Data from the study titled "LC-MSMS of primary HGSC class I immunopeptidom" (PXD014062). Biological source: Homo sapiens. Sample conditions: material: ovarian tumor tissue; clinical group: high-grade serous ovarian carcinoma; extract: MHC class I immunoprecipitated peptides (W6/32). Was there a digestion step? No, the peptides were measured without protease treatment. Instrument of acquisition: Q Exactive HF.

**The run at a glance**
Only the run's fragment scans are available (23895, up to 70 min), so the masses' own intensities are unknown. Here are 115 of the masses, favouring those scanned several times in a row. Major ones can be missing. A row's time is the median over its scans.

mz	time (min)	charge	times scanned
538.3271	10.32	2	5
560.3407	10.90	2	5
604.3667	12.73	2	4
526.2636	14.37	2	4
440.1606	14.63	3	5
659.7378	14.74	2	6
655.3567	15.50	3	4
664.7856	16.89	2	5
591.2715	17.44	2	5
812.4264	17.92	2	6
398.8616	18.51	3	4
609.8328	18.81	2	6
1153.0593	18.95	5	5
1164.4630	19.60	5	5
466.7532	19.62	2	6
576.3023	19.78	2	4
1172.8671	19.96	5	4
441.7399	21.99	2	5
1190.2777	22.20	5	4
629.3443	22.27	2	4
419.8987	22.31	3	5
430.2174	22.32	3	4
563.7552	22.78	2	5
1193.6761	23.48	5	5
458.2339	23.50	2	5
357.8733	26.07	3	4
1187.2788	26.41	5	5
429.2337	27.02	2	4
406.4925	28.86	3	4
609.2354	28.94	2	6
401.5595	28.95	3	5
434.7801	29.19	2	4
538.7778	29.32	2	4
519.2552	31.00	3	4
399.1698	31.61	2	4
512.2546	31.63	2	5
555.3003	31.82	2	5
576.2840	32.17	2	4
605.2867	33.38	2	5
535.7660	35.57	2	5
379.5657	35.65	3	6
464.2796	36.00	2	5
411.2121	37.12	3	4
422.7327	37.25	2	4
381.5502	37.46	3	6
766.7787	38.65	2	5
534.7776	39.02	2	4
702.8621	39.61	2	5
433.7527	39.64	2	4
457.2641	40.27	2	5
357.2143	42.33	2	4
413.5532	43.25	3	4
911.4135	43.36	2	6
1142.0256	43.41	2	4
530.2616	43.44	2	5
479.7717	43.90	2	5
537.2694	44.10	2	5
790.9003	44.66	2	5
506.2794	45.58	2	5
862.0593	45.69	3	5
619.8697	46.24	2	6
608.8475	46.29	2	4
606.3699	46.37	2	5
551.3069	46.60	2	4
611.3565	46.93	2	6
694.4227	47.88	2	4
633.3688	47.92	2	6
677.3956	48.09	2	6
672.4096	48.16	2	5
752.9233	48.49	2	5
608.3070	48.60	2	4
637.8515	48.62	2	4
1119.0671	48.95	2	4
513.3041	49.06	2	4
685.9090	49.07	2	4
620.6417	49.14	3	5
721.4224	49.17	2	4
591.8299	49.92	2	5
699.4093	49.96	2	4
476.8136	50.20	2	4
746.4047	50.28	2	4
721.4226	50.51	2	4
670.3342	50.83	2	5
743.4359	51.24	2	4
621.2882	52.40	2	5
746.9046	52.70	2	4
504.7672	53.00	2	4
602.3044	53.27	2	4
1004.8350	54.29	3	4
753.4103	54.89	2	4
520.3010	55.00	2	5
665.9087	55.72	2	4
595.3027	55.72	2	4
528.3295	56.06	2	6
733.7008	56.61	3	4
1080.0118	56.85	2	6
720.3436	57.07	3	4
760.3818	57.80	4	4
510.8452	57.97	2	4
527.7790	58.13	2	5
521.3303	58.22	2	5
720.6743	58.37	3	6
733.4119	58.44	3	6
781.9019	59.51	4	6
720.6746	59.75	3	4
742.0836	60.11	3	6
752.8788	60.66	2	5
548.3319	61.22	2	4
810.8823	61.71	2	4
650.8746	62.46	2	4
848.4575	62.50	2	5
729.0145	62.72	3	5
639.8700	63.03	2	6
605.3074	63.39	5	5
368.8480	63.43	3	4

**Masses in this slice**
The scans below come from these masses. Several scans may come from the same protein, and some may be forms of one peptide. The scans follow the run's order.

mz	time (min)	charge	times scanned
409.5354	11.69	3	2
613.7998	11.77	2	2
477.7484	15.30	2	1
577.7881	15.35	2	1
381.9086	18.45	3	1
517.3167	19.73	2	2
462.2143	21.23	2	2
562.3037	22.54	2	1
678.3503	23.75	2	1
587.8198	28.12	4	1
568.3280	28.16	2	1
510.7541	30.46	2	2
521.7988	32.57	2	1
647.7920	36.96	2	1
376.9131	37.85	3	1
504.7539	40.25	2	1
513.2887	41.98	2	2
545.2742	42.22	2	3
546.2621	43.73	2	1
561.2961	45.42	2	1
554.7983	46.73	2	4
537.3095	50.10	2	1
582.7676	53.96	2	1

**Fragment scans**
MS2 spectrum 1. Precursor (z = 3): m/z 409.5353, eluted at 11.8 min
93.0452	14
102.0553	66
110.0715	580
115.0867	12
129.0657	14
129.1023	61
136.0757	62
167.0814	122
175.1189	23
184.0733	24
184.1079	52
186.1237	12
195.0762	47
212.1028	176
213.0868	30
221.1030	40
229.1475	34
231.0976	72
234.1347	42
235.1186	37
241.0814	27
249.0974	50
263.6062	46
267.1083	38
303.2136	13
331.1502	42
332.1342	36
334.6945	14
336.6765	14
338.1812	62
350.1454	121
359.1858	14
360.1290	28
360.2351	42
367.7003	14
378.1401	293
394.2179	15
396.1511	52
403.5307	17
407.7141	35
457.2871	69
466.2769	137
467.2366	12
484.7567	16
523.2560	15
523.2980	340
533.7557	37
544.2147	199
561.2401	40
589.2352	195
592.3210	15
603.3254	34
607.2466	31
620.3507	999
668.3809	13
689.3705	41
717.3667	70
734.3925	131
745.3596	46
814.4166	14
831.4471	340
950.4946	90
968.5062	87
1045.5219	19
Hits:
1. EEHPNPGKRY (confidence 99%)
From: E3 ubiquitin-protein ligase DTX3L (DTX3L, Q8TDB6)
Identified fragments:
m/z 338.18: y2 +RY
m/z 466.28: y3 +K
m/z 523.30: y4 +G
m/z 620.35: y5 +P
m/z 734.39: y6 +N
m/z 367.70: y6++
m/z 831.45: y7 +P
m/z 968.51: y8 +H
m/z 484.76: y8++
m/z 396.15: b3 +EEH
m/z 607.25: b5 +PN
m/z 1045.52: b9
m/z 603.33: y5-NH3
m/z 717.37: y6-NH3
m/z 359.19: y6-NH3++
m/z 814.42: y7-NH3
m/z 407.71: y7-NH3++
m/z 241.08: b2-H2O
m/z 378.14: b3-H2O
m/z 589.24: b5-H2O
m/z 102.06: a1
m/z 231.10: a2
m/z 403.53: parent-H2O+++
m/z 184.11: internal PN-CO
m/z 186.12: internal GK
m/z 212.10: internal PN
m/z 235.12: internal HP
m/z 249.10: internal EH-H2O
m/z 267.11: internal EH
m/z 110.07: Imm-H
m/z 136.08: Imm-Y

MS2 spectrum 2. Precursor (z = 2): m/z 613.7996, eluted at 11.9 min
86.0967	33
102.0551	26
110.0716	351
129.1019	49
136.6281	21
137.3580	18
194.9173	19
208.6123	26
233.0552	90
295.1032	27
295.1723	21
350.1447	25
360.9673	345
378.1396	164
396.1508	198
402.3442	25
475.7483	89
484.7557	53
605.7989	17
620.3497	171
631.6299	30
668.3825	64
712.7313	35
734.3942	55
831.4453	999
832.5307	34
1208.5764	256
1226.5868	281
Same neutral mass as scan 1, in a different charge state and at about the same time. Shared peaks include that scan's b3, y5, y6, y7 and y8++.
Hits:
1. EEHPNPGKRY (confidence 90%)
From: E3 ubiquitin-protein ligase DTX3L (DTX3L, Q8TDB6)
Identified fragments:
m/z 620.35: y5
m/z 734.39: y6 +N
m/z 831.45: y7 +P
m/z 484.76: y8++ +H
m/z 396.15: b3 +EEH
m/z 378.14: b3-H2O
m/z 102.06: a1
m/z 1226.59: parent
m/z 110.07: Imm-H

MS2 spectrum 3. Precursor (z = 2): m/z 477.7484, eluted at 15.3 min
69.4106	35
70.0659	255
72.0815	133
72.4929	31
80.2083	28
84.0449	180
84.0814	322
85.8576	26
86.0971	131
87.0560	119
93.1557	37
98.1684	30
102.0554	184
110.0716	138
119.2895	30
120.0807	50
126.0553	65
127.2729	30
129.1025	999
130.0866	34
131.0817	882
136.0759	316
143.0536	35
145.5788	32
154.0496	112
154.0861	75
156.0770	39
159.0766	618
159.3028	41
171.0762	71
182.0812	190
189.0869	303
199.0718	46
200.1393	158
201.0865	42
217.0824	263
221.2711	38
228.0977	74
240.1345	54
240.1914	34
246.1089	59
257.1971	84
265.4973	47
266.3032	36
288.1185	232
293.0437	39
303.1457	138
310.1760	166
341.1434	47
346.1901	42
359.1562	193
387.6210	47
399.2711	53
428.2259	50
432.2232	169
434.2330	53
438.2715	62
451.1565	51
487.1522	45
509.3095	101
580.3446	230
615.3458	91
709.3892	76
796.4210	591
Hits:
1. SASEAAKKY (confidence 99%)
From: B-cell receptor-associated protein 31 (BCAP31, P51572)
Identified fragments:
m/z 182.08: y1 +Y
m/z 310.18: y2 +K
m/z 438.27: y3 +K
m/z 509.31: y4 +A
m/z 580.34: y5 +A
m/z 709.39: y6 +E
m/z 796.42: y7 +S
m/z 434.23: y8++ +A
m/z 159.08: b2 +SA
m/z 246.11: b3 +S
m/z 346.19: y6-H2O++
m/z 228.10: b3-H2O
m/z 131.08: a2
m/z 288.12: internal ASE
m/z 359.16: internal ASEA
m/z 399.27: internal AAKK
m/z 84.04: Imm-E-H2O
m/z 84.08: Imm-K-NH3
m/z 102.06: Imm-E
m/z 136.08: Imm-Y

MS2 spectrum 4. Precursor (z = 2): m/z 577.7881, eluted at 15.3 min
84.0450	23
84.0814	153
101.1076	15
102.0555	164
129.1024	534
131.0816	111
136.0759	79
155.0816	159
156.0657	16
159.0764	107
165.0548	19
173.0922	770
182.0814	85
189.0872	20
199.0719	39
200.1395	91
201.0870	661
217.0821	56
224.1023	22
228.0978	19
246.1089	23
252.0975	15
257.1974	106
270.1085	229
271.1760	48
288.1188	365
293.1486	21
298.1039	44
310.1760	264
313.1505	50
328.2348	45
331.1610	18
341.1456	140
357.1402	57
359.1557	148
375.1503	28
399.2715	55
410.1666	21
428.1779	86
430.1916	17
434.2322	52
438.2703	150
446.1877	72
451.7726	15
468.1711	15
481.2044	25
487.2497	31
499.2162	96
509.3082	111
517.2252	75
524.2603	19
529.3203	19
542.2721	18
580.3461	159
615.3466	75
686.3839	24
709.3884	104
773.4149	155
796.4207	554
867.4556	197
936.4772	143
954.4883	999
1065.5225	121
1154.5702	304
Compared with scan 3, this peptide measures about 200.08 Da heavier. Recurring here: that scan's y1, y2, y3, y4, y5, y6, y7 and y8++. Shifted by that mass: scan 3's b2 to 359.16 (b4 here), b3 to 446.19 (b5 here).
Hits:
1. AESASEAAKKY (confidence 99%)
From: B-cell receptor-associated protein 31 (BCAP31, P51572)
Identified fragments:
m/z 182.08: y1 +Y
m/z 310.18: y2 +K
m/z 438.27: y3 +K
m/z 509.31: y4 +A
m/z 580.35: y5 +A
m/z 709.39: y6 +E
m/z 796.42: y7 +S
m/z 867.46: y8 +A
m/z 434.23: y8++
m/z 954.49: y9 +S
m/z 542.27: y10++ +E
m/z 201.09: b2 +AE
m/z 288.12: b3 +S
m/z 359.16: b4 +A
m/z 446.19: b5 +S
m/z 487.25: b10++
m/z 293.15: y2-NH3
m/z 936.48: y9-H2O
m/z 1065.52: y10-H2O
m/z 270.11: b3-H2O
m/z 341.15: b4-H2O
m/z 428.18: b5-H2O
m/z 173.09: a2
m/z 331.16: a4
m/z 1154.57: parent
m/z 131.08: internal SA-CO
m/z 159.08: internal SA
m/z 189.09: internal ES-CO
m/z 199.07: internal ES-H2O
m/z 200.14: internal AK
m/z 217.08: internal ES
m/z 228.10: internal SAS-H2O
m/z 246.11: internal SAS
m/z 257.20: internal KK
m/z 271.18: internal AAK
m/z 328.23: internal AKK
m/z 375.15: internal ESAS
m/z 399.27: internal AAKK
m/z 84.05: Imm-E-H2O
m/z 84.08: Imm-K-NH3
m/z 101.11: Imm-K
m/z 102.06: Imm-E
m/z 136.08: Imm-Y

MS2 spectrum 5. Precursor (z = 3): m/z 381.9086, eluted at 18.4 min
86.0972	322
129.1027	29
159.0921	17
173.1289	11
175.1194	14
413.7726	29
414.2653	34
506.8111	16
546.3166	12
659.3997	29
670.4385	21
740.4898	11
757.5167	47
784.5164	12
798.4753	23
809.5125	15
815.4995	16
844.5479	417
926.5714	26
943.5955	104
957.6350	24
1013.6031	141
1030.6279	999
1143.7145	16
Hits:
1. ISKRLGKRW (confidence 99%)
From: Transcription factor SOX-4 (SOX4, Q06945) (or a close relative)
Identified fragments:
m/z 546.32: y4
m/z 659.40: y5 +L
m/z 815.50: y6 +R
m/z 943.60: y7 +K
m/z 1030.63: y8 +S
m/z 798.48: y6-NH3
m/z 926.57: y7-NH3
m/z 1013.60: y8-NH3
m/z 506.81: y8-H2O++
m/z 173.13: a2
m/z 1143.71: parent
m/z 86.10: Imm-L/I
m/z 159.09: Imm-W

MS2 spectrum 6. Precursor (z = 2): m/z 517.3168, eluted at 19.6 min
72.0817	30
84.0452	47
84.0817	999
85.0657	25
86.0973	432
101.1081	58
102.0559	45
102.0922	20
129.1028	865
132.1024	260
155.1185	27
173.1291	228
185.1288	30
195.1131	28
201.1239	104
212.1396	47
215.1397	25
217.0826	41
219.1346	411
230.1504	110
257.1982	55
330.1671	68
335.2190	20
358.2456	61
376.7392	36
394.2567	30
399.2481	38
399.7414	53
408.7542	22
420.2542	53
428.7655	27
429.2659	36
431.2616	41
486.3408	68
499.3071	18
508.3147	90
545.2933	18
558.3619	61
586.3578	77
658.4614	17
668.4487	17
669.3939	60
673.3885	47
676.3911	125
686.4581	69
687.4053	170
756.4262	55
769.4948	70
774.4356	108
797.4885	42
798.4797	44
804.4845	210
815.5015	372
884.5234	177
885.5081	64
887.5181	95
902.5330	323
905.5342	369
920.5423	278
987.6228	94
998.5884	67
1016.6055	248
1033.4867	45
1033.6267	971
Hits:
1. KTKKSLESI (confidence 99%)
From: Large ribosomal subunit protein eL30 (RPL30, P62888)
Identified fragments:
m/z 132.10: y1 +I
m/z 219.13: y2 +S
m/z 676.39: y6
m/z 804.48: y7 +K
m/z 905.53: y8 +T
m/z 230.15: b2 +KT
m/z 358.25: b3 +K
m/z 486.34: b4 +K
m/z 686.46: b6 +SL
m/z 815.50: b7 +E
m/z 902.53: b8 +S
m/z 201.12: y2-H2O
m/z 330.17: y3-H2O
m/z 887.52: y8-H2O
m/z 212.14: b2-H2O
m/z 668.45: b6-H2O
m/z 335.22: b6-NH3++
m/z 797.49: b7-H2O
m/z 798.48: b7-NH3
m/z 399.25: b7-H2O++
m/z 399.74: b7-NH3++
m/z 884.52: b8-H2O
m/z 885.51: b8-NH3
m/z 101.11: a1
m/z 658.46: a6
m/z 508.31: parent-H2O++
m/z 1033.63: parent
m/z 217.08: internal ES
m/z 257.20: internal KK
m/z 84.05: Imm-E-H2O
m/z 84.08: Imm-K-NH3
m/z 86.10: Imm-L/I
m/z 102.06: Imm-E

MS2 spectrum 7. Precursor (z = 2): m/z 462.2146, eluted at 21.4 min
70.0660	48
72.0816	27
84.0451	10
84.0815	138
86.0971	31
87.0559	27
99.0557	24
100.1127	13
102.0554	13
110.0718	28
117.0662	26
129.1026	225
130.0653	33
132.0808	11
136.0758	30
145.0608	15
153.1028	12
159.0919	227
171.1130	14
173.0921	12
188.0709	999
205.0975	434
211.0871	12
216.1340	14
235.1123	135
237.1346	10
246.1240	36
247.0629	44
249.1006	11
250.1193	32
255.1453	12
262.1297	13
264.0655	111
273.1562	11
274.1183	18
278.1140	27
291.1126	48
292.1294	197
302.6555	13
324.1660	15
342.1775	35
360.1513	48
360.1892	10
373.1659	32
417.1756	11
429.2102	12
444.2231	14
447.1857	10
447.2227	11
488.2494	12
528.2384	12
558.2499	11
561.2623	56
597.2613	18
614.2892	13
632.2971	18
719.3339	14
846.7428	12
Hits:
1. GSKSSNASW (confidence 99%)
From: Trinucleotide repeat-containing gene 6B protein (TNRC6B, Q9UPQ9)
Identified fragments:
m/z 205.10: y1 +W
m/z 292.13: y2 +S
m/z 145.06: b2 +GS
m/z 273.16: b3 +K
m/z 360.19: b4 +S
m/z 447.22: b5 +S
m/z 561.26: b6 +N
m/z 632.30: b7 +A
m/z 719.33: b8 +S
m/z 274.12: y2-H2O
m/z 255.15: b3-H2O
m/z 342.18: b4-H2O
m/z 429.21: b5-H2O
m/z 614.29: b7-H2O
m/z 117.07: a2
m/z 360.15: internal SSNA
m/z 84.08: Imm-K-NH3
m/z 87.06: Imm-N
m/z 159.09: Imm-W

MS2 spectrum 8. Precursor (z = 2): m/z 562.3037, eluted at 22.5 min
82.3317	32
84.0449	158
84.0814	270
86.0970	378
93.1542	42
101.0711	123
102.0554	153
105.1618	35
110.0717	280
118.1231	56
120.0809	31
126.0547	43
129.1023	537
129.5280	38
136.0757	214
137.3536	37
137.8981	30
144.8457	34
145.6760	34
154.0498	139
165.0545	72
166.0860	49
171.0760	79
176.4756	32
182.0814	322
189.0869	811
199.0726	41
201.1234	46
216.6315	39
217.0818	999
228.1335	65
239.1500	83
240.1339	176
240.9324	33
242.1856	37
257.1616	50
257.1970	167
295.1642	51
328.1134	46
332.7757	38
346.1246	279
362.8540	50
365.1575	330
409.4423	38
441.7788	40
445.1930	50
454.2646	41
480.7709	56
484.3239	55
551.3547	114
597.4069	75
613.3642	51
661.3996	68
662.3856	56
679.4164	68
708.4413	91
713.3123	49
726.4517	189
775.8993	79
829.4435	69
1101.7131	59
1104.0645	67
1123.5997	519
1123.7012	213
Hits:
1. SEEVQKKLY (confidence 99%)
From: Cytochrome P450 20A1 (CYP20A1, Q6UW02)
Identified fragments:
m/z 182.08: y1 +Y
m/z 295.16: y2 +L
m/z 551.35: y4 +KK
m/z 679.42: y5 +Q
m/z 454.26: y7++ +EV
m/z 217.08: b2 +SE
m/z 346.12: b3 +E
m/z 445.19: b4 +V
m/z 829.44: b7 +QKK
m/z 662.39: y5-NH3
m/z 199.07: b2-H2O
m/z 328.11: b3-H2O
m/z 189.09: a2
m/z 1123.60: parent
m/z 228.13: internal VQ
m/z 242.19: internal KL
m/z 257.16: internal QK
m/z 257.20: internal KK
m/z 484.32: internal VQKK
m/z 84.04: Imm-E-H2O
m/z 84.08: Imm-K-NH3
m/z 86.10: Imm-L/I
m/z 101.07: Imm-Q
m/z 102.06: Imm-E
m/z 136.08: Imm-Y

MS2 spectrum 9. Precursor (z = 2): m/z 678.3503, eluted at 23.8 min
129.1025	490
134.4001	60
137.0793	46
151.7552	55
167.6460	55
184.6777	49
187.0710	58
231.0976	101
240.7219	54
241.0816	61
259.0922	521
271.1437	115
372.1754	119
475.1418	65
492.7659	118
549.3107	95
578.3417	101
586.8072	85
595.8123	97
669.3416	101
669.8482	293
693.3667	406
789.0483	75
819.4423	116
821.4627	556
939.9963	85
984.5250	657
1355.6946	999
Hits:
1. EEIYKDRQKF (confidence 99%)
From: Flotillin-1 (FLOT1, O75955)
Identified fragments:
m/z 578.34: y4
m/z 693.37: y5 +D
m/z 821.46: y6 +K
m/z 984.53: y7 +Y
m/z 492.77: y7++
m/z 549.31: y8++ +I
m/z 259.09: b2 +EE
m/z 372.18: b3 +I
m/z 595.81: b9++
m/z 241.08: b2-H2O
m/z 586.81: b9-H2O++
m/z 231.10: a2
m/z 669.34: parent-H2O++
m/z 1355.69: parent

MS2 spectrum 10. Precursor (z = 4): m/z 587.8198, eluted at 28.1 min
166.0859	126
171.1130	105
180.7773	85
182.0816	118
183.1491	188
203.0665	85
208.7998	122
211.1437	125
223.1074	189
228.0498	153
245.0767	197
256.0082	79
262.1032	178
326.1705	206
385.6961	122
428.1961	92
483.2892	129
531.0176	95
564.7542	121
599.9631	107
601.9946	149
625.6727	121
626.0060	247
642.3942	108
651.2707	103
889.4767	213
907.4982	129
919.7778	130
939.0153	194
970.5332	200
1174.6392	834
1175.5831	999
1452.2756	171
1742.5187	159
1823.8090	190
Hits: not identified

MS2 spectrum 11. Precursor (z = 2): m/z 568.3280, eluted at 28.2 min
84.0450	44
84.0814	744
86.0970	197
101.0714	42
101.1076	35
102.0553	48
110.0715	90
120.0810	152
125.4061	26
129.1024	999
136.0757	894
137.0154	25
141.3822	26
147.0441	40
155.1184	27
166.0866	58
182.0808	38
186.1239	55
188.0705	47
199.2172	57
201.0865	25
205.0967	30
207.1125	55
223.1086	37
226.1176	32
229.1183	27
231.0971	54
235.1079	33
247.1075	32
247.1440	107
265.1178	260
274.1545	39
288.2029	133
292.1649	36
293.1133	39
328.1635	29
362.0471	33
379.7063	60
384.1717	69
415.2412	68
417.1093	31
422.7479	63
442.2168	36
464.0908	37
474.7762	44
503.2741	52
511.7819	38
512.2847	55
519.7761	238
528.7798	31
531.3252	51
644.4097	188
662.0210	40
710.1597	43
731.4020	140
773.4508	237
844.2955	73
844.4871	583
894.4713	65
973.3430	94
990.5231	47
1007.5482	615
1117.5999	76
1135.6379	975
Hits:
1. KYAELKDRL (confidence 99%)
From: Laminin subunit beta-3 (LAMB3, Q13751)
Identified fragments:
m/z 288.20: y2 +RL
m/z 531.33: y4 +KD
m/z 644.41: y5 +L
m/z 773.45: y6 +E
m/z 844.49: y7 +A
m/z 422.75: y7++
m/z 1007.55: y8 +Y
m/z 292.16: b2 +KY
m/z 990.52: y8-NH3
m/z 274.15: b2-H2O
m/z 101.11: a1
m/z 84.05: Imm-E-H2O
m/z 84.08: Imm-K-NH3
m/z 86.10: Imm-L/I
m/z 102.06: Imm-E
m/z 136.08: Imm-Y

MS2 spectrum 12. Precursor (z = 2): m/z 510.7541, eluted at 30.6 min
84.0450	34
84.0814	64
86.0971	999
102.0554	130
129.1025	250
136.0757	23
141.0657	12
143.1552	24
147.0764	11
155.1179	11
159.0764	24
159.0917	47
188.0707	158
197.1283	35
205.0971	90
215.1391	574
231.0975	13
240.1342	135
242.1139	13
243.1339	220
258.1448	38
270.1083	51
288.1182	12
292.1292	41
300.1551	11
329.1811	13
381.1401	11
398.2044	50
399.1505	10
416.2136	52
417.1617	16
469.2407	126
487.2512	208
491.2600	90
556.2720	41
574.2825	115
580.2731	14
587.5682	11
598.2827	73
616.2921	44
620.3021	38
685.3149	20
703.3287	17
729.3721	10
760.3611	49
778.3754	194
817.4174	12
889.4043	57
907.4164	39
Hits:
1. LEGTEKASW (confidence 99%)
From: ETS-related transcription factor Elf-3 (ELF3, P78545)
Identified fragments:
m/z 205.10: y1 +W
m/z 292.13: y2 +S
m/z 491.26: y4 +KA
m/z 620.30: y5 +E
m/z 778.38: y7 +GT
m/z 907.42: y8 +E
m/z 243.13: b2 +LE
m/z 300.16: b3 +G
m/z 729.37: b7
m/z 760.36: y7-H2O
m/z 889.40: y8-H2O
m/z 215.14: a2
m/z 141.07: internal GT-H2O
m/z 159.08: internal GT
m/z 231.10: internal TE
m/z 240.13: internal EK-H2O
m/z 258.14: internal EK
m/z 270.11: internal EGT-H2O
m/z 288.12: internal EGT
m/z 329.18: internal EKA
m/z 416.21: internal GTEK
m/z 417.16: internal EGTE
m/z 84.05: Imm-E-H2O
m/z 84.08: Imm-K-NH3
m/z 86.10: Imm-L/I
m/z 102.06: Imm-E
m/z 159.09: Imm-W

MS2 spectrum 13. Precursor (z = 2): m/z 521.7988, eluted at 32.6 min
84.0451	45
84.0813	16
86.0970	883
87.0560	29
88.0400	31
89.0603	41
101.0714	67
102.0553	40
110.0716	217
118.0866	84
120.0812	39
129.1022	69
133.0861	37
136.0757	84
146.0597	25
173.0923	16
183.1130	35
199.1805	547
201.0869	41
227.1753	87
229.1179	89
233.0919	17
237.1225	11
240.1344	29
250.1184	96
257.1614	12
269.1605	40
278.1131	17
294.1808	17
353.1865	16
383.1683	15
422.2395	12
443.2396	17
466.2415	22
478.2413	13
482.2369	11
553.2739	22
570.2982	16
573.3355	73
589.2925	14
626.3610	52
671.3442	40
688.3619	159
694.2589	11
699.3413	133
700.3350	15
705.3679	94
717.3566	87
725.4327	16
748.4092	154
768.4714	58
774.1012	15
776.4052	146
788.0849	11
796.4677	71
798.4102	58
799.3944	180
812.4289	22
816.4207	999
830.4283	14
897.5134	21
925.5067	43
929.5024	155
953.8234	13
Hits:
1. LIQDRVAEV (confidence 99%)
From: Laminin subunit beta-3 (LAMB3, Q13751)
Identified fragments:
m/z 118.09: y1 +V
m/z 573.34: y5
m/z 688.36: y6 +D
m/z 816.42: y7 +Q
m/z 929.50: y8 +I
m/z 227.18: b2 +LI
m/z 626.36: b5 +QDR
m/z 725.43: b6 +V
m/z 796.47: b7 +A
m/z 925.51: b8 +E
m/z 229.12: y2-H2O
m/z 798.41: y7-H2O
m/z 799.39: y7-NH3
m/z 199.18: a2
m/z 768.47: a7
m/z 897.51: a8
m/z 173.09: internal AE-CO
m/z 201.09: internal AE
m/z 84.05: Imm-E-H2O
m/z 86.10: Imm-L/I
m/z 88.04: Imm-D
m/z 101.07: Imm-Q
m/z 102.06: Imm-E

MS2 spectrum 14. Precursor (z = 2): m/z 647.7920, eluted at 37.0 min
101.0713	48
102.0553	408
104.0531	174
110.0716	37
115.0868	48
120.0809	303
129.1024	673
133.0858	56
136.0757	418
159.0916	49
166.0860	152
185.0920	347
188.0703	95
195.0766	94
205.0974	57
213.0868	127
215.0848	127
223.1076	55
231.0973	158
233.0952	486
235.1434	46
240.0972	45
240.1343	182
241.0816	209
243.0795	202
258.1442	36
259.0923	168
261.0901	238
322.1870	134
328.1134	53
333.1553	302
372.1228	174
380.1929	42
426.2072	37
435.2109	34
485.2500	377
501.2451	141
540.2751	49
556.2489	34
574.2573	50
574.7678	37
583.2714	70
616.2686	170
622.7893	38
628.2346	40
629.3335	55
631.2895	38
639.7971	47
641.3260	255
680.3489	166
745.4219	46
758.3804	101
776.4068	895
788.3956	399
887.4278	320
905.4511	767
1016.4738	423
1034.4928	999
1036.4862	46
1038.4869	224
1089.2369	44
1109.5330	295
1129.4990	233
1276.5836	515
Hits:
1. EMEEKYYRF (confidence 99%)
From: Chromodomain-helicase-DNA-binding protein 3 (CHD3, Q12873)
Identified fragments:
m/z 166.09: y1 +F
m/z 322.19: y2 +R
m/z 485.25: y3 +Y
m/z 776.41: y5 +KY
m/z 905.45: y6 +E
m/z 1034.49: y7 +E
m/z 583.27: y8++ +M
m/z 261.09: b2 +EM
m/z 1129.50: b8
m/z 631.29: y4-NH3
m/z 380.19: y5-NH3++
m/z 1016.47: y7-H2O
m/z 243.08: b2-H2O
m/z 372.12: b3-H2O
m/z 556.25: b8-H2O++
m/z 102.06: a1
m/z 233.10: a2
m/z 231.10: internal EE-CO
m/z 240.13: internal EK-H2O
m/z 241.08: internal EE-H2O
m/z 258.14: internal EK
m/z 259.09: internal EE
m/z 104.05: Imm-M
m/z 120.08: Imm-F
m/z 136.08: Imm-Y

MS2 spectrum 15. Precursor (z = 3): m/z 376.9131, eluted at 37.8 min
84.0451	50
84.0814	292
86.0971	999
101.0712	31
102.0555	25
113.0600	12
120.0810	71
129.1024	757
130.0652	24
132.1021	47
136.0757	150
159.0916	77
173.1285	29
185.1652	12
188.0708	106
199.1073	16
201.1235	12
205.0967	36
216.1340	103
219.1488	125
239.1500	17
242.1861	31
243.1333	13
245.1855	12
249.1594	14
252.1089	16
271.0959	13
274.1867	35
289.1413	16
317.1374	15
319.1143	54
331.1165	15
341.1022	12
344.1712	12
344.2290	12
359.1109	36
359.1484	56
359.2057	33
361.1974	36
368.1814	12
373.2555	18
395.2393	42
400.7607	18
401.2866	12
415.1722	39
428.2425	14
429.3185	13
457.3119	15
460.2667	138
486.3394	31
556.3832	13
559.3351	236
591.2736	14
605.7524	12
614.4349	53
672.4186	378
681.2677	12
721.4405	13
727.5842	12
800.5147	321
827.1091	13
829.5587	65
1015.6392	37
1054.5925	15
Hits:
1. LSKKLVVRW (confidence 99%)
From: Probable RNA-binding protein 18 (RBM18, Q96H35)
Identified fragments:
m/z 205.10: y1 +W
m/z 361.20: y2 +R
m/z 460.27: y3 +V
m/z 559.34: y4 +V
m/z 672.42: y5 +L
m/z 800.51: y6 +K
m/z 400.76: y6++
m/z 1015.64: y8 +SK
m/z 201.12: b2 +LS
m/z 457.31: b4 +KK
m/z 344.17: y2-NH3
m/z 173.13: a2
m/z 429.32: a4
m/z 216.13: internal SK
m/z 242.19: internal KL
m/z 344.23: internal SKK
m/z 84.08: Imm-K-NH3
m/z 86.10: Imm-L/I
m/z 159.09: Imm-W

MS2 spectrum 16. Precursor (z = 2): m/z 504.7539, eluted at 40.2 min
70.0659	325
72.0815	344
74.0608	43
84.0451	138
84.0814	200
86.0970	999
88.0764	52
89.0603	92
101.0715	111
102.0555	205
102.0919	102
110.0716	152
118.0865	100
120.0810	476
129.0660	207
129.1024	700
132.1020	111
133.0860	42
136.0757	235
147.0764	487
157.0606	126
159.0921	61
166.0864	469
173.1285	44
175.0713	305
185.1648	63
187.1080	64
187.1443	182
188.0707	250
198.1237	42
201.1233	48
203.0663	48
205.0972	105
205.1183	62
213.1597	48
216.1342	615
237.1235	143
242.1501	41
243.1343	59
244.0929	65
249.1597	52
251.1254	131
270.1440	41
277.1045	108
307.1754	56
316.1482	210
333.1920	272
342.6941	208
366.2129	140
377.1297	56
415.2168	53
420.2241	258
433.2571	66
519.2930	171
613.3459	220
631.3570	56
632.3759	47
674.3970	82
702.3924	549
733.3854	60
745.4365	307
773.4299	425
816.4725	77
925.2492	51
Hits:
1. SSSDLVSKW (confidence 98%)
From: Vacuolar protein sorting-associated protein 4B (VPS4B, O75351)
Identified fragments:
m/z 205.10: y1 +W
m/z 333.19: y2 +K
m/z 420.22: y3 +S
m/z 519.29: y4 +V
m/z 632.38: y5 +L
m/z 175.07: b2 +SS
m/z 377.13: b4 +SD
m/z 157.06: b2-H2O
m/z 244.09: b3-H2O
m/z 147.08: a2
m/z 316.15: internal SDL
m/z 415.22: internal SDLV
m/z 72.08: Imm-V
m/z 84.08: Imm-K-NH3
m/z 86.10: Imm-L/I
m/z 159.09: Imm-W
Probably mixed in: RYIPTAAAF (2+), giving y1 166.09, y2 237.12, b3 433.26, b5 631.36, b6 702.39, b7 773.43

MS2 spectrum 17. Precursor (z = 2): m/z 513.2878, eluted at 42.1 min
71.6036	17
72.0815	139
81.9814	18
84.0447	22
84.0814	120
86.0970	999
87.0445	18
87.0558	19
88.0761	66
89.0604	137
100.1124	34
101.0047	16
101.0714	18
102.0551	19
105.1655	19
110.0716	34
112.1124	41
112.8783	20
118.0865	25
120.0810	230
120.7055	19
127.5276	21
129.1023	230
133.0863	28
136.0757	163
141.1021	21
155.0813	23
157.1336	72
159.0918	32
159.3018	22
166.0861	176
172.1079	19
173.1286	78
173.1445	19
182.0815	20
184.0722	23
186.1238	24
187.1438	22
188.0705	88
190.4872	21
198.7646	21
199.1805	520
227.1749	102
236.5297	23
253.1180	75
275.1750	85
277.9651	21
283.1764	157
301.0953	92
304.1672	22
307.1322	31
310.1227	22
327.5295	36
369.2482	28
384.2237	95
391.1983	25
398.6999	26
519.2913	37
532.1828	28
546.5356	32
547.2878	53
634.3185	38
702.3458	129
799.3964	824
Hits:
1. LLPGKTYSF (confidence 40%)
From: Fibronectin type-III domain-containing protein 3A (FNDC3A, Q9Y2H6), if the peptide is right
Identified fragments:
m/z 166.09: y1 +F
m/z 253.12: y2 +S
m/z 702.35: y6
m/z 799.40: y7 +P
m/z 227.17: b2 +LL
m/z 391.20: y7-H2O++
m/z 199.18: a2
m/z 155.08: internal PG
m/z 186.12: internal GK
m/z 283.18: internal PGK
m/z 384.22: internal PGKT
m/z 547.29: internal PGKTY
m/z 634.32: internal PGKTYS
m/z 84.08: Imm-K-NH3
m/z 86.10: Imm-L/I
m/z 120.08: Imm-F
m/z 136.08: Imm-Y

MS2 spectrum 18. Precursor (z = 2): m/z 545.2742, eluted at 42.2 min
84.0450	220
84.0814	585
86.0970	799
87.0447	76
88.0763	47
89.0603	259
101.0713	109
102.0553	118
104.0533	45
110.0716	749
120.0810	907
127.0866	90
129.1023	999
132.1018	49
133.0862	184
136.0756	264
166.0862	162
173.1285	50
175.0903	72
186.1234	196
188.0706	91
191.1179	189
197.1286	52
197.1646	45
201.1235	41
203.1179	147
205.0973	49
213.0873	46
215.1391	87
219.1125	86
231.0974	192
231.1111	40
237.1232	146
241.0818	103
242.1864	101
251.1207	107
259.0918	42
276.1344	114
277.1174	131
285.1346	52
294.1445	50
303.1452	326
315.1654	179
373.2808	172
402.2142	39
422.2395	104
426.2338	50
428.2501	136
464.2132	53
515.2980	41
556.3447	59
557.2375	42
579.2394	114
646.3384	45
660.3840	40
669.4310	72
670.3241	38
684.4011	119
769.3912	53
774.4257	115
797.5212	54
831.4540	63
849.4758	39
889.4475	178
Hits:
1. EEGKMLVHF (confidence 99%)
From: PHD finger protein 20-like protein 1 (PHF20L1, A8MW92)
Identified fragments:
m/z 166.09: y1 +F
m/z 303.15: y2 +H
m/z 402.21: y3 +V
m/z 515.30: y4 +L
m/z 646.34: y5 +M
m/z 774.43: y6 +K
m/z 831.45: y7 +G
m/z 259.09: b2 +EE
m/z 285.13: y2-H2O
m/z 241.08: b2-H2O
m/z 557.24: b5-H2O
m/z 670.32: b6-H2O
m/z 769.39: b7-H2O
m/z 102.06: a1
m/z 231.10: a2
m/z 315.17: internal EGK
m/z 84.05: Imm-E-H2O
m/z 84.08: Imm-K-NH3
m/z 86.10: Imm-L/I
m/z 104.05: Imm-M
m/z 110.07: Imm-H
m/z 120.08: Imm-F

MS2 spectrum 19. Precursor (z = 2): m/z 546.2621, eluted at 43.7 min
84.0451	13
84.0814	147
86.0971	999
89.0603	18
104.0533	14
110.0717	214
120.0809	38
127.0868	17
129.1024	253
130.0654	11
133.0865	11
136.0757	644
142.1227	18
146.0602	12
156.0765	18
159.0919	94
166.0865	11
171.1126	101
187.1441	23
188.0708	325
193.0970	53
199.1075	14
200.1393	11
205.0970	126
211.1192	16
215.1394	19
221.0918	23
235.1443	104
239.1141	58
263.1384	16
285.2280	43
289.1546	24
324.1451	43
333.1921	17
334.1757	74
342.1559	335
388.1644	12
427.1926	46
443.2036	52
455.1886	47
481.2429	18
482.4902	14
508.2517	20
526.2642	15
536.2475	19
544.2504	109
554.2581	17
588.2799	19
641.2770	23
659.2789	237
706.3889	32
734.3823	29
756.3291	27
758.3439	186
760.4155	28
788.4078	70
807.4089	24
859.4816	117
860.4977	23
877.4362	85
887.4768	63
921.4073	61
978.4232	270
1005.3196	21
Hits:
1. IGYVDTTHW (confidence 99%)
From: Bombesin receptor-activated protein C6orf89 (C6orf89, Q6UWU4)
Identified fragments:
m/z 205.10: y1 +W
m/z 342.16: y2 +H
m/z 443.20: y3 +T
m/z 544.25: y4 +T
m/z 659.28: y5 +D
m/z 758.34: y6 +V
m/z 921.41: y7 +Y
m/z 978.42: y8 +G
m/z 171.11: b2 +IG
m/z 334.18: b3 +Y
m/z 324.15: y2-H2O
m/z 193.10: internal GY-CO
m/z 211.12: internal TH-CO
m/z 221.09: internal GY
m/z 235.14: internal YV-CO
m/z 239.11: internal TH
m/z 263.14: internal YV
m/z 455.19: internal DTTH
m/z 86.10: Imm-L/I
m/z 110.07: Imm-H
m/z 136.08: Imm-Y
m/z 159.09: Imm-W

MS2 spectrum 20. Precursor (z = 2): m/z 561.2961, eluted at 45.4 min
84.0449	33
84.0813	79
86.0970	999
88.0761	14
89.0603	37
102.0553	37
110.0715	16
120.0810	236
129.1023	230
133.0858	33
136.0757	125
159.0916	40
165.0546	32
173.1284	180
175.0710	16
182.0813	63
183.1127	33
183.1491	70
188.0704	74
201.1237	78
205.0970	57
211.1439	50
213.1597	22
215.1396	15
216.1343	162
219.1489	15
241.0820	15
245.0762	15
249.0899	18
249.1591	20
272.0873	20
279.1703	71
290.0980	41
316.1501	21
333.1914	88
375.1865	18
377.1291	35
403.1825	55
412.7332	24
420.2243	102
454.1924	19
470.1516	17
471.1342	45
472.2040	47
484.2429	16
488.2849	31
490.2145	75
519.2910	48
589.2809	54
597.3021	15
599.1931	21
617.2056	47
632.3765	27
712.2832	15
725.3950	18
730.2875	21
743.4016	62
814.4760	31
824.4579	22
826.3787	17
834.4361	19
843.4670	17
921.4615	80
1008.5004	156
Compared with scan 16, this peptide measures about 113.08 Da heavier. Shared peaks include scan 16's y1, y2, y3, y4 and y5. Moved by the same mass: scan 16's b4 to 490.21 (b5 here).
Hits:
1. ISSSDLVSKW (confidence 99%)
From: Vacuolar protein sorting-associated protein 4B (VPS4B, O75351)
Identified fragments:
m/z 205.10: y1 +W
m/z 333.19: y2 +K
m/z 420.22: y3 +S
m/z 519.29: y4 +V
m/z 632.38: y5 +L
m/z 834.44: y7 +SD
m/z 921.46: y8 +S
m/z 1008.50: y9 +S
m/z 201.12: b2 +IS
m/z 375.19: b4 +SS
m/z 490.21: b5 +D
m/z 183.11: b2-H2O
m/z 472.20: b5-H2O
m/z 173.13: a2
m/z 175.07: internal SS
m/z 213.16: internal LV
m/z 216.13: internal SK
m/z 272.09: internal SSD-H2O
m/z 290.10: internal SSD
m/z 316.15: internal SDL
m/z 377.13: internal SSSD
m/z 403.18: internal SSDL
m/z 84.08: Imm-K-NH3
m/z 86.10: Imm-L/I
m/z 159.09: Imm-W

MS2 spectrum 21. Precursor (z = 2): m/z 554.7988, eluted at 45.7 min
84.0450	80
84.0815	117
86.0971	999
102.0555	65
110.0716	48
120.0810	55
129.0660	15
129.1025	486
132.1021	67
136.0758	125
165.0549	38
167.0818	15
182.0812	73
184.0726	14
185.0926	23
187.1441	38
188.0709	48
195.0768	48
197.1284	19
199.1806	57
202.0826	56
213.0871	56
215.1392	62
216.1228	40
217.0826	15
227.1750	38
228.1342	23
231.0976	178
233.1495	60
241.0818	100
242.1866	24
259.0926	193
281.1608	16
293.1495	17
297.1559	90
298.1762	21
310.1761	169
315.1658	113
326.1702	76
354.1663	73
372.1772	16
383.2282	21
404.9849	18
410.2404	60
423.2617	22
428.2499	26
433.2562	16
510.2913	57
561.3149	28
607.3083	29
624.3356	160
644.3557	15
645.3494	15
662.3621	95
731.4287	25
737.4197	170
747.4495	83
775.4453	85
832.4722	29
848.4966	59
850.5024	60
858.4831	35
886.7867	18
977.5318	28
Hits:
1. EEILNSLKY (confidence 99%)
From: Glutathione peroxidase 1 (GPX1, P07203) (or a close relative)
Identified fragments:
m/z 182.08: y1 +Y
m/z 310.18: y2 +K
m/z 423.26: y3 +L
m/z 510.29: y4 +S
m/z 624.34: y5 +N
m/z 737.42: y6 +L
m/z 850.50: y7 +I
m/z 259.09: b2 +EE
m/z 372.18: b3 +I
m/z 293.15: y2-NH3
m/z 607.31: y5-NH3
m/z 241.08: b2-H2O
m/z 354.17: b3-H2O
m/z 102.06: a1
m/z 231.10: a2
m/z 184.07: internal NS-H2O
m/z 199.18: internal IL-CO
m/z 202.08: internal NS
m/z 227.18: internal IL
m/z 228.13: internal LN
m/z 242.19: internal LK
m/z 297.16: internal LNS-H2O
m/z 315.17: internal LNS
m/z 428.25: internal ILNS
m/z 84.05: Imm-E-H2O
m/z 84.08: Imm-K-NH3
m/z 86.10: Imm-L/I
m/z 136.08: Imm-Y
Probably mixed in: RYLQTLTTI (2+), giving y1 132.10, y2 233.15, b3 433.26, b4 561.31, b5 662.36, b6 775.45

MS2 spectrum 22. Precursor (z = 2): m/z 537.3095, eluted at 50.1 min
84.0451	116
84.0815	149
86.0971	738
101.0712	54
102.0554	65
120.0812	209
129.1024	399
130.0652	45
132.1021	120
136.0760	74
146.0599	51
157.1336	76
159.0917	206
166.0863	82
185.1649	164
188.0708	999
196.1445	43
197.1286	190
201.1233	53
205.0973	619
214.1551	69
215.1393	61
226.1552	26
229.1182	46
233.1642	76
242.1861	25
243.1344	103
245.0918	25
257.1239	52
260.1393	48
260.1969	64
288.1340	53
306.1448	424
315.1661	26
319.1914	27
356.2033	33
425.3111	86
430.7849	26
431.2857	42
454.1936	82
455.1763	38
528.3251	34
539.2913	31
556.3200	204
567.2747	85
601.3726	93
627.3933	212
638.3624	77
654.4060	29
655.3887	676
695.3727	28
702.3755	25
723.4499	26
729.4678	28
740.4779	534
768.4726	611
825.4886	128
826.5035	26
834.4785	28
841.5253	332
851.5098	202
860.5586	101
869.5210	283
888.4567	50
Hits:
1. QARTVVLTW (confidence 99%)
From: Fibronectin type-III domain-containing protein 3A (FNDC3A, Q9Y2H6)
Identified fragments:
m/z 205.10: y1 +W
m/z 306.14: y2 +T
m/z 356.20: b3 +QAR
m/z 556.32: b5 +TV
m/z 655.39: b6 +V
m/z 768.47: b7 +L
m/z 869.52: b8 +T
m/z 288.13: y2-H2O
m/z 539.29: b5-NH3
m/z 638.36: b6-NH3
m/z 319.19: b6-H2O++
m/z 851.51: b8-H2O
m/z 101.07: a1
m/z 528.33: a5
m/z 627.39: a6
m/z 740.48: a7
m/z 841.53: a8
m/z 197.13: internal LT-H2O
m/z 201.12: internal TV
m/z 215.14: internal LT
m/z 84.05: Imm-Q-NH3
m/z 86.10: Imm-L/I
m/z 159.09: Imm-W

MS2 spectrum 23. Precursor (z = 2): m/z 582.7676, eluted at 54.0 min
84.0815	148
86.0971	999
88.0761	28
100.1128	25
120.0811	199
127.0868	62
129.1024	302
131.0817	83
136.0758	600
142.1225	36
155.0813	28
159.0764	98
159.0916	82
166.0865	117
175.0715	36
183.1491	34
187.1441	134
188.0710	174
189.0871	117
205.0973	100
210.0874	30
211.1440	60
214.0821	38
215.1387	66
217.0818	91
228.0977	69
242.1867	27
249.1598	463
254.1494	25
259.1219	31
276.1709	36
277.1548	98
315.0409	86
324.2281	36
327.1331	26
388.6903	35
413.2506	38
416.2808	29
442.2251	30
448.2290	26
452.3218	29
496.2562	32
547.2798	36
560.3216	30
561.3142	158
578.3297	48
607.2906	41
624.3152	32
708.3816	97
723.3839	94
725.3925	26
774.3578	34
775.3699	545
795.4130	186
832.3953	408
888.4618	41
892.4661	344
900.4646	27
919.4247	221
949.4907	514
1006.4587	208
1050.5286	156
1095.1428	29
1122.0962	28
Hits:
1. ASSSGPMRWW (confidence 99%)
From: Laminin subunit beta-3 (LAMB3, Q13751)
Identified fragments:
m/z 205.10: y1 +W
m/z 547.28: y3 +RW
m/z 775.37: y5 +PM
m/z 832.40: y6 +G
m/z 919.42: y7 +S
m/z 1006.46: y8 +S
m/z 159.08: b2 +AS
m/z 774.36: b8
m/z 228.10: b3-H2O
m/z 131.08: a2
m/z 442.23: internal GPMR
m/z 159.09: Imm-W
Probably mixed in: ITGPSFIRSW (2+), giving b2 215.14, y3 448.23, y4 561.31, y5 708.38, y6 795.41, y7 892.47, y8 949.49

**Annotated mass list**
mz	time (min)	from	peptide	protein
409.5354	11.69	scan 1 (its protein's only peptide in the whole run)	EEHPNPGKRY	DTX3L (rests on one peptide)
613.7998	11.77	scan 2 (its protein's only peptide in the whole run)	EEHPNPGKRY	DTX3L (rests on one peptide)
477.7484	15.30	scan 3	SASEAAKKY	BCAP31
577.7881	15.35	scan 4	AESASEAAKKY	BCAP31
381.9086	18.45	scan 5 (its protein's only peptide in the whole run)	ISKRLGKRW	SOX4 (or a close relative) (rests on one peptide)
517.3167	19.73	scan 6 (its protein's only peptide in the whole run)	KTKKSLESI	RPL30 (rests on one peptide)
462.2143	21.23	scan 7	GSKSSNASW	TNRC6B
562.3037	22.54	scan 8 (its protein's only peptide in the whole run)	SEEVQKKLY	CYP20A1 (rests on one peptide)
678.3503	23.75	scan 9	EEIYKDRQKF	FLOT1
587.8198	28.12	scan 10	no label	-
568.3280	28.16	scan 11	KYAELKDRL	LAMB3
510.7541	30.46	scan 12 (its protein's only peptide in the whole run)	LEGTEKASW	ELF3 (rests on one peptide)
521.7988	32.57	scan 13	LIQDRVAEV	LAMB3
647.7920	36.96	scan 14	EMEEKYYRF	CHD3
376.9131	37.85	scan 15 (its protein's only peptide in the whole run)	LSKKLVVRW	RBM18 (rests on one peptide)
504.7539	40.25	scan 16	SSSDLVSKW	VPS4B
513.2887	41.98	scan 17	LLPGKTYSF (only a guess)	FNDC3A, if the peptide is right
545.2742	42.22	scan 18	EEGKMLVHF	PHF20L1
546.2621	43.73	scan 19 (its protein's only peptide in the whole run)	IGYVDTTHW	C6orf89 (rests on one peptide)
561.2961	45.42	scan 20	ISSSDLVSKW	VPS4B
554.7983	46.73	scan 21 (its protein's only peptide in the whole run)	EEILNSLKY	GPX1 (or a close relative) (rests on one peptide)
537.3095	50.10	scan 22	QARTVVLTW	FNDC3A
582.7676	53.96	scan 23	ASSSGPMRWW	LAMB3

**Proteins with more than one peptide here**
- Scans 3 and 4: 2 peptides of B-cell receptor-associated protein 31 (BCAP31, P51572). These scans cover residues 140-150 of its 246 residues.
- Scans 11, 13 and 23: 3 peptides of Laminin subunit beta-3 (LAMB3, Q13751). These scans cover residues 86-95, 1010-1018 and 1084-1092 of its 1172 residues.
- Scans 16 and 20: 2 peptides of Vacuolar protein sorting-associated protein 4B (VPS4B, O75351). These scans cover residues 199-208 of its 444 residues.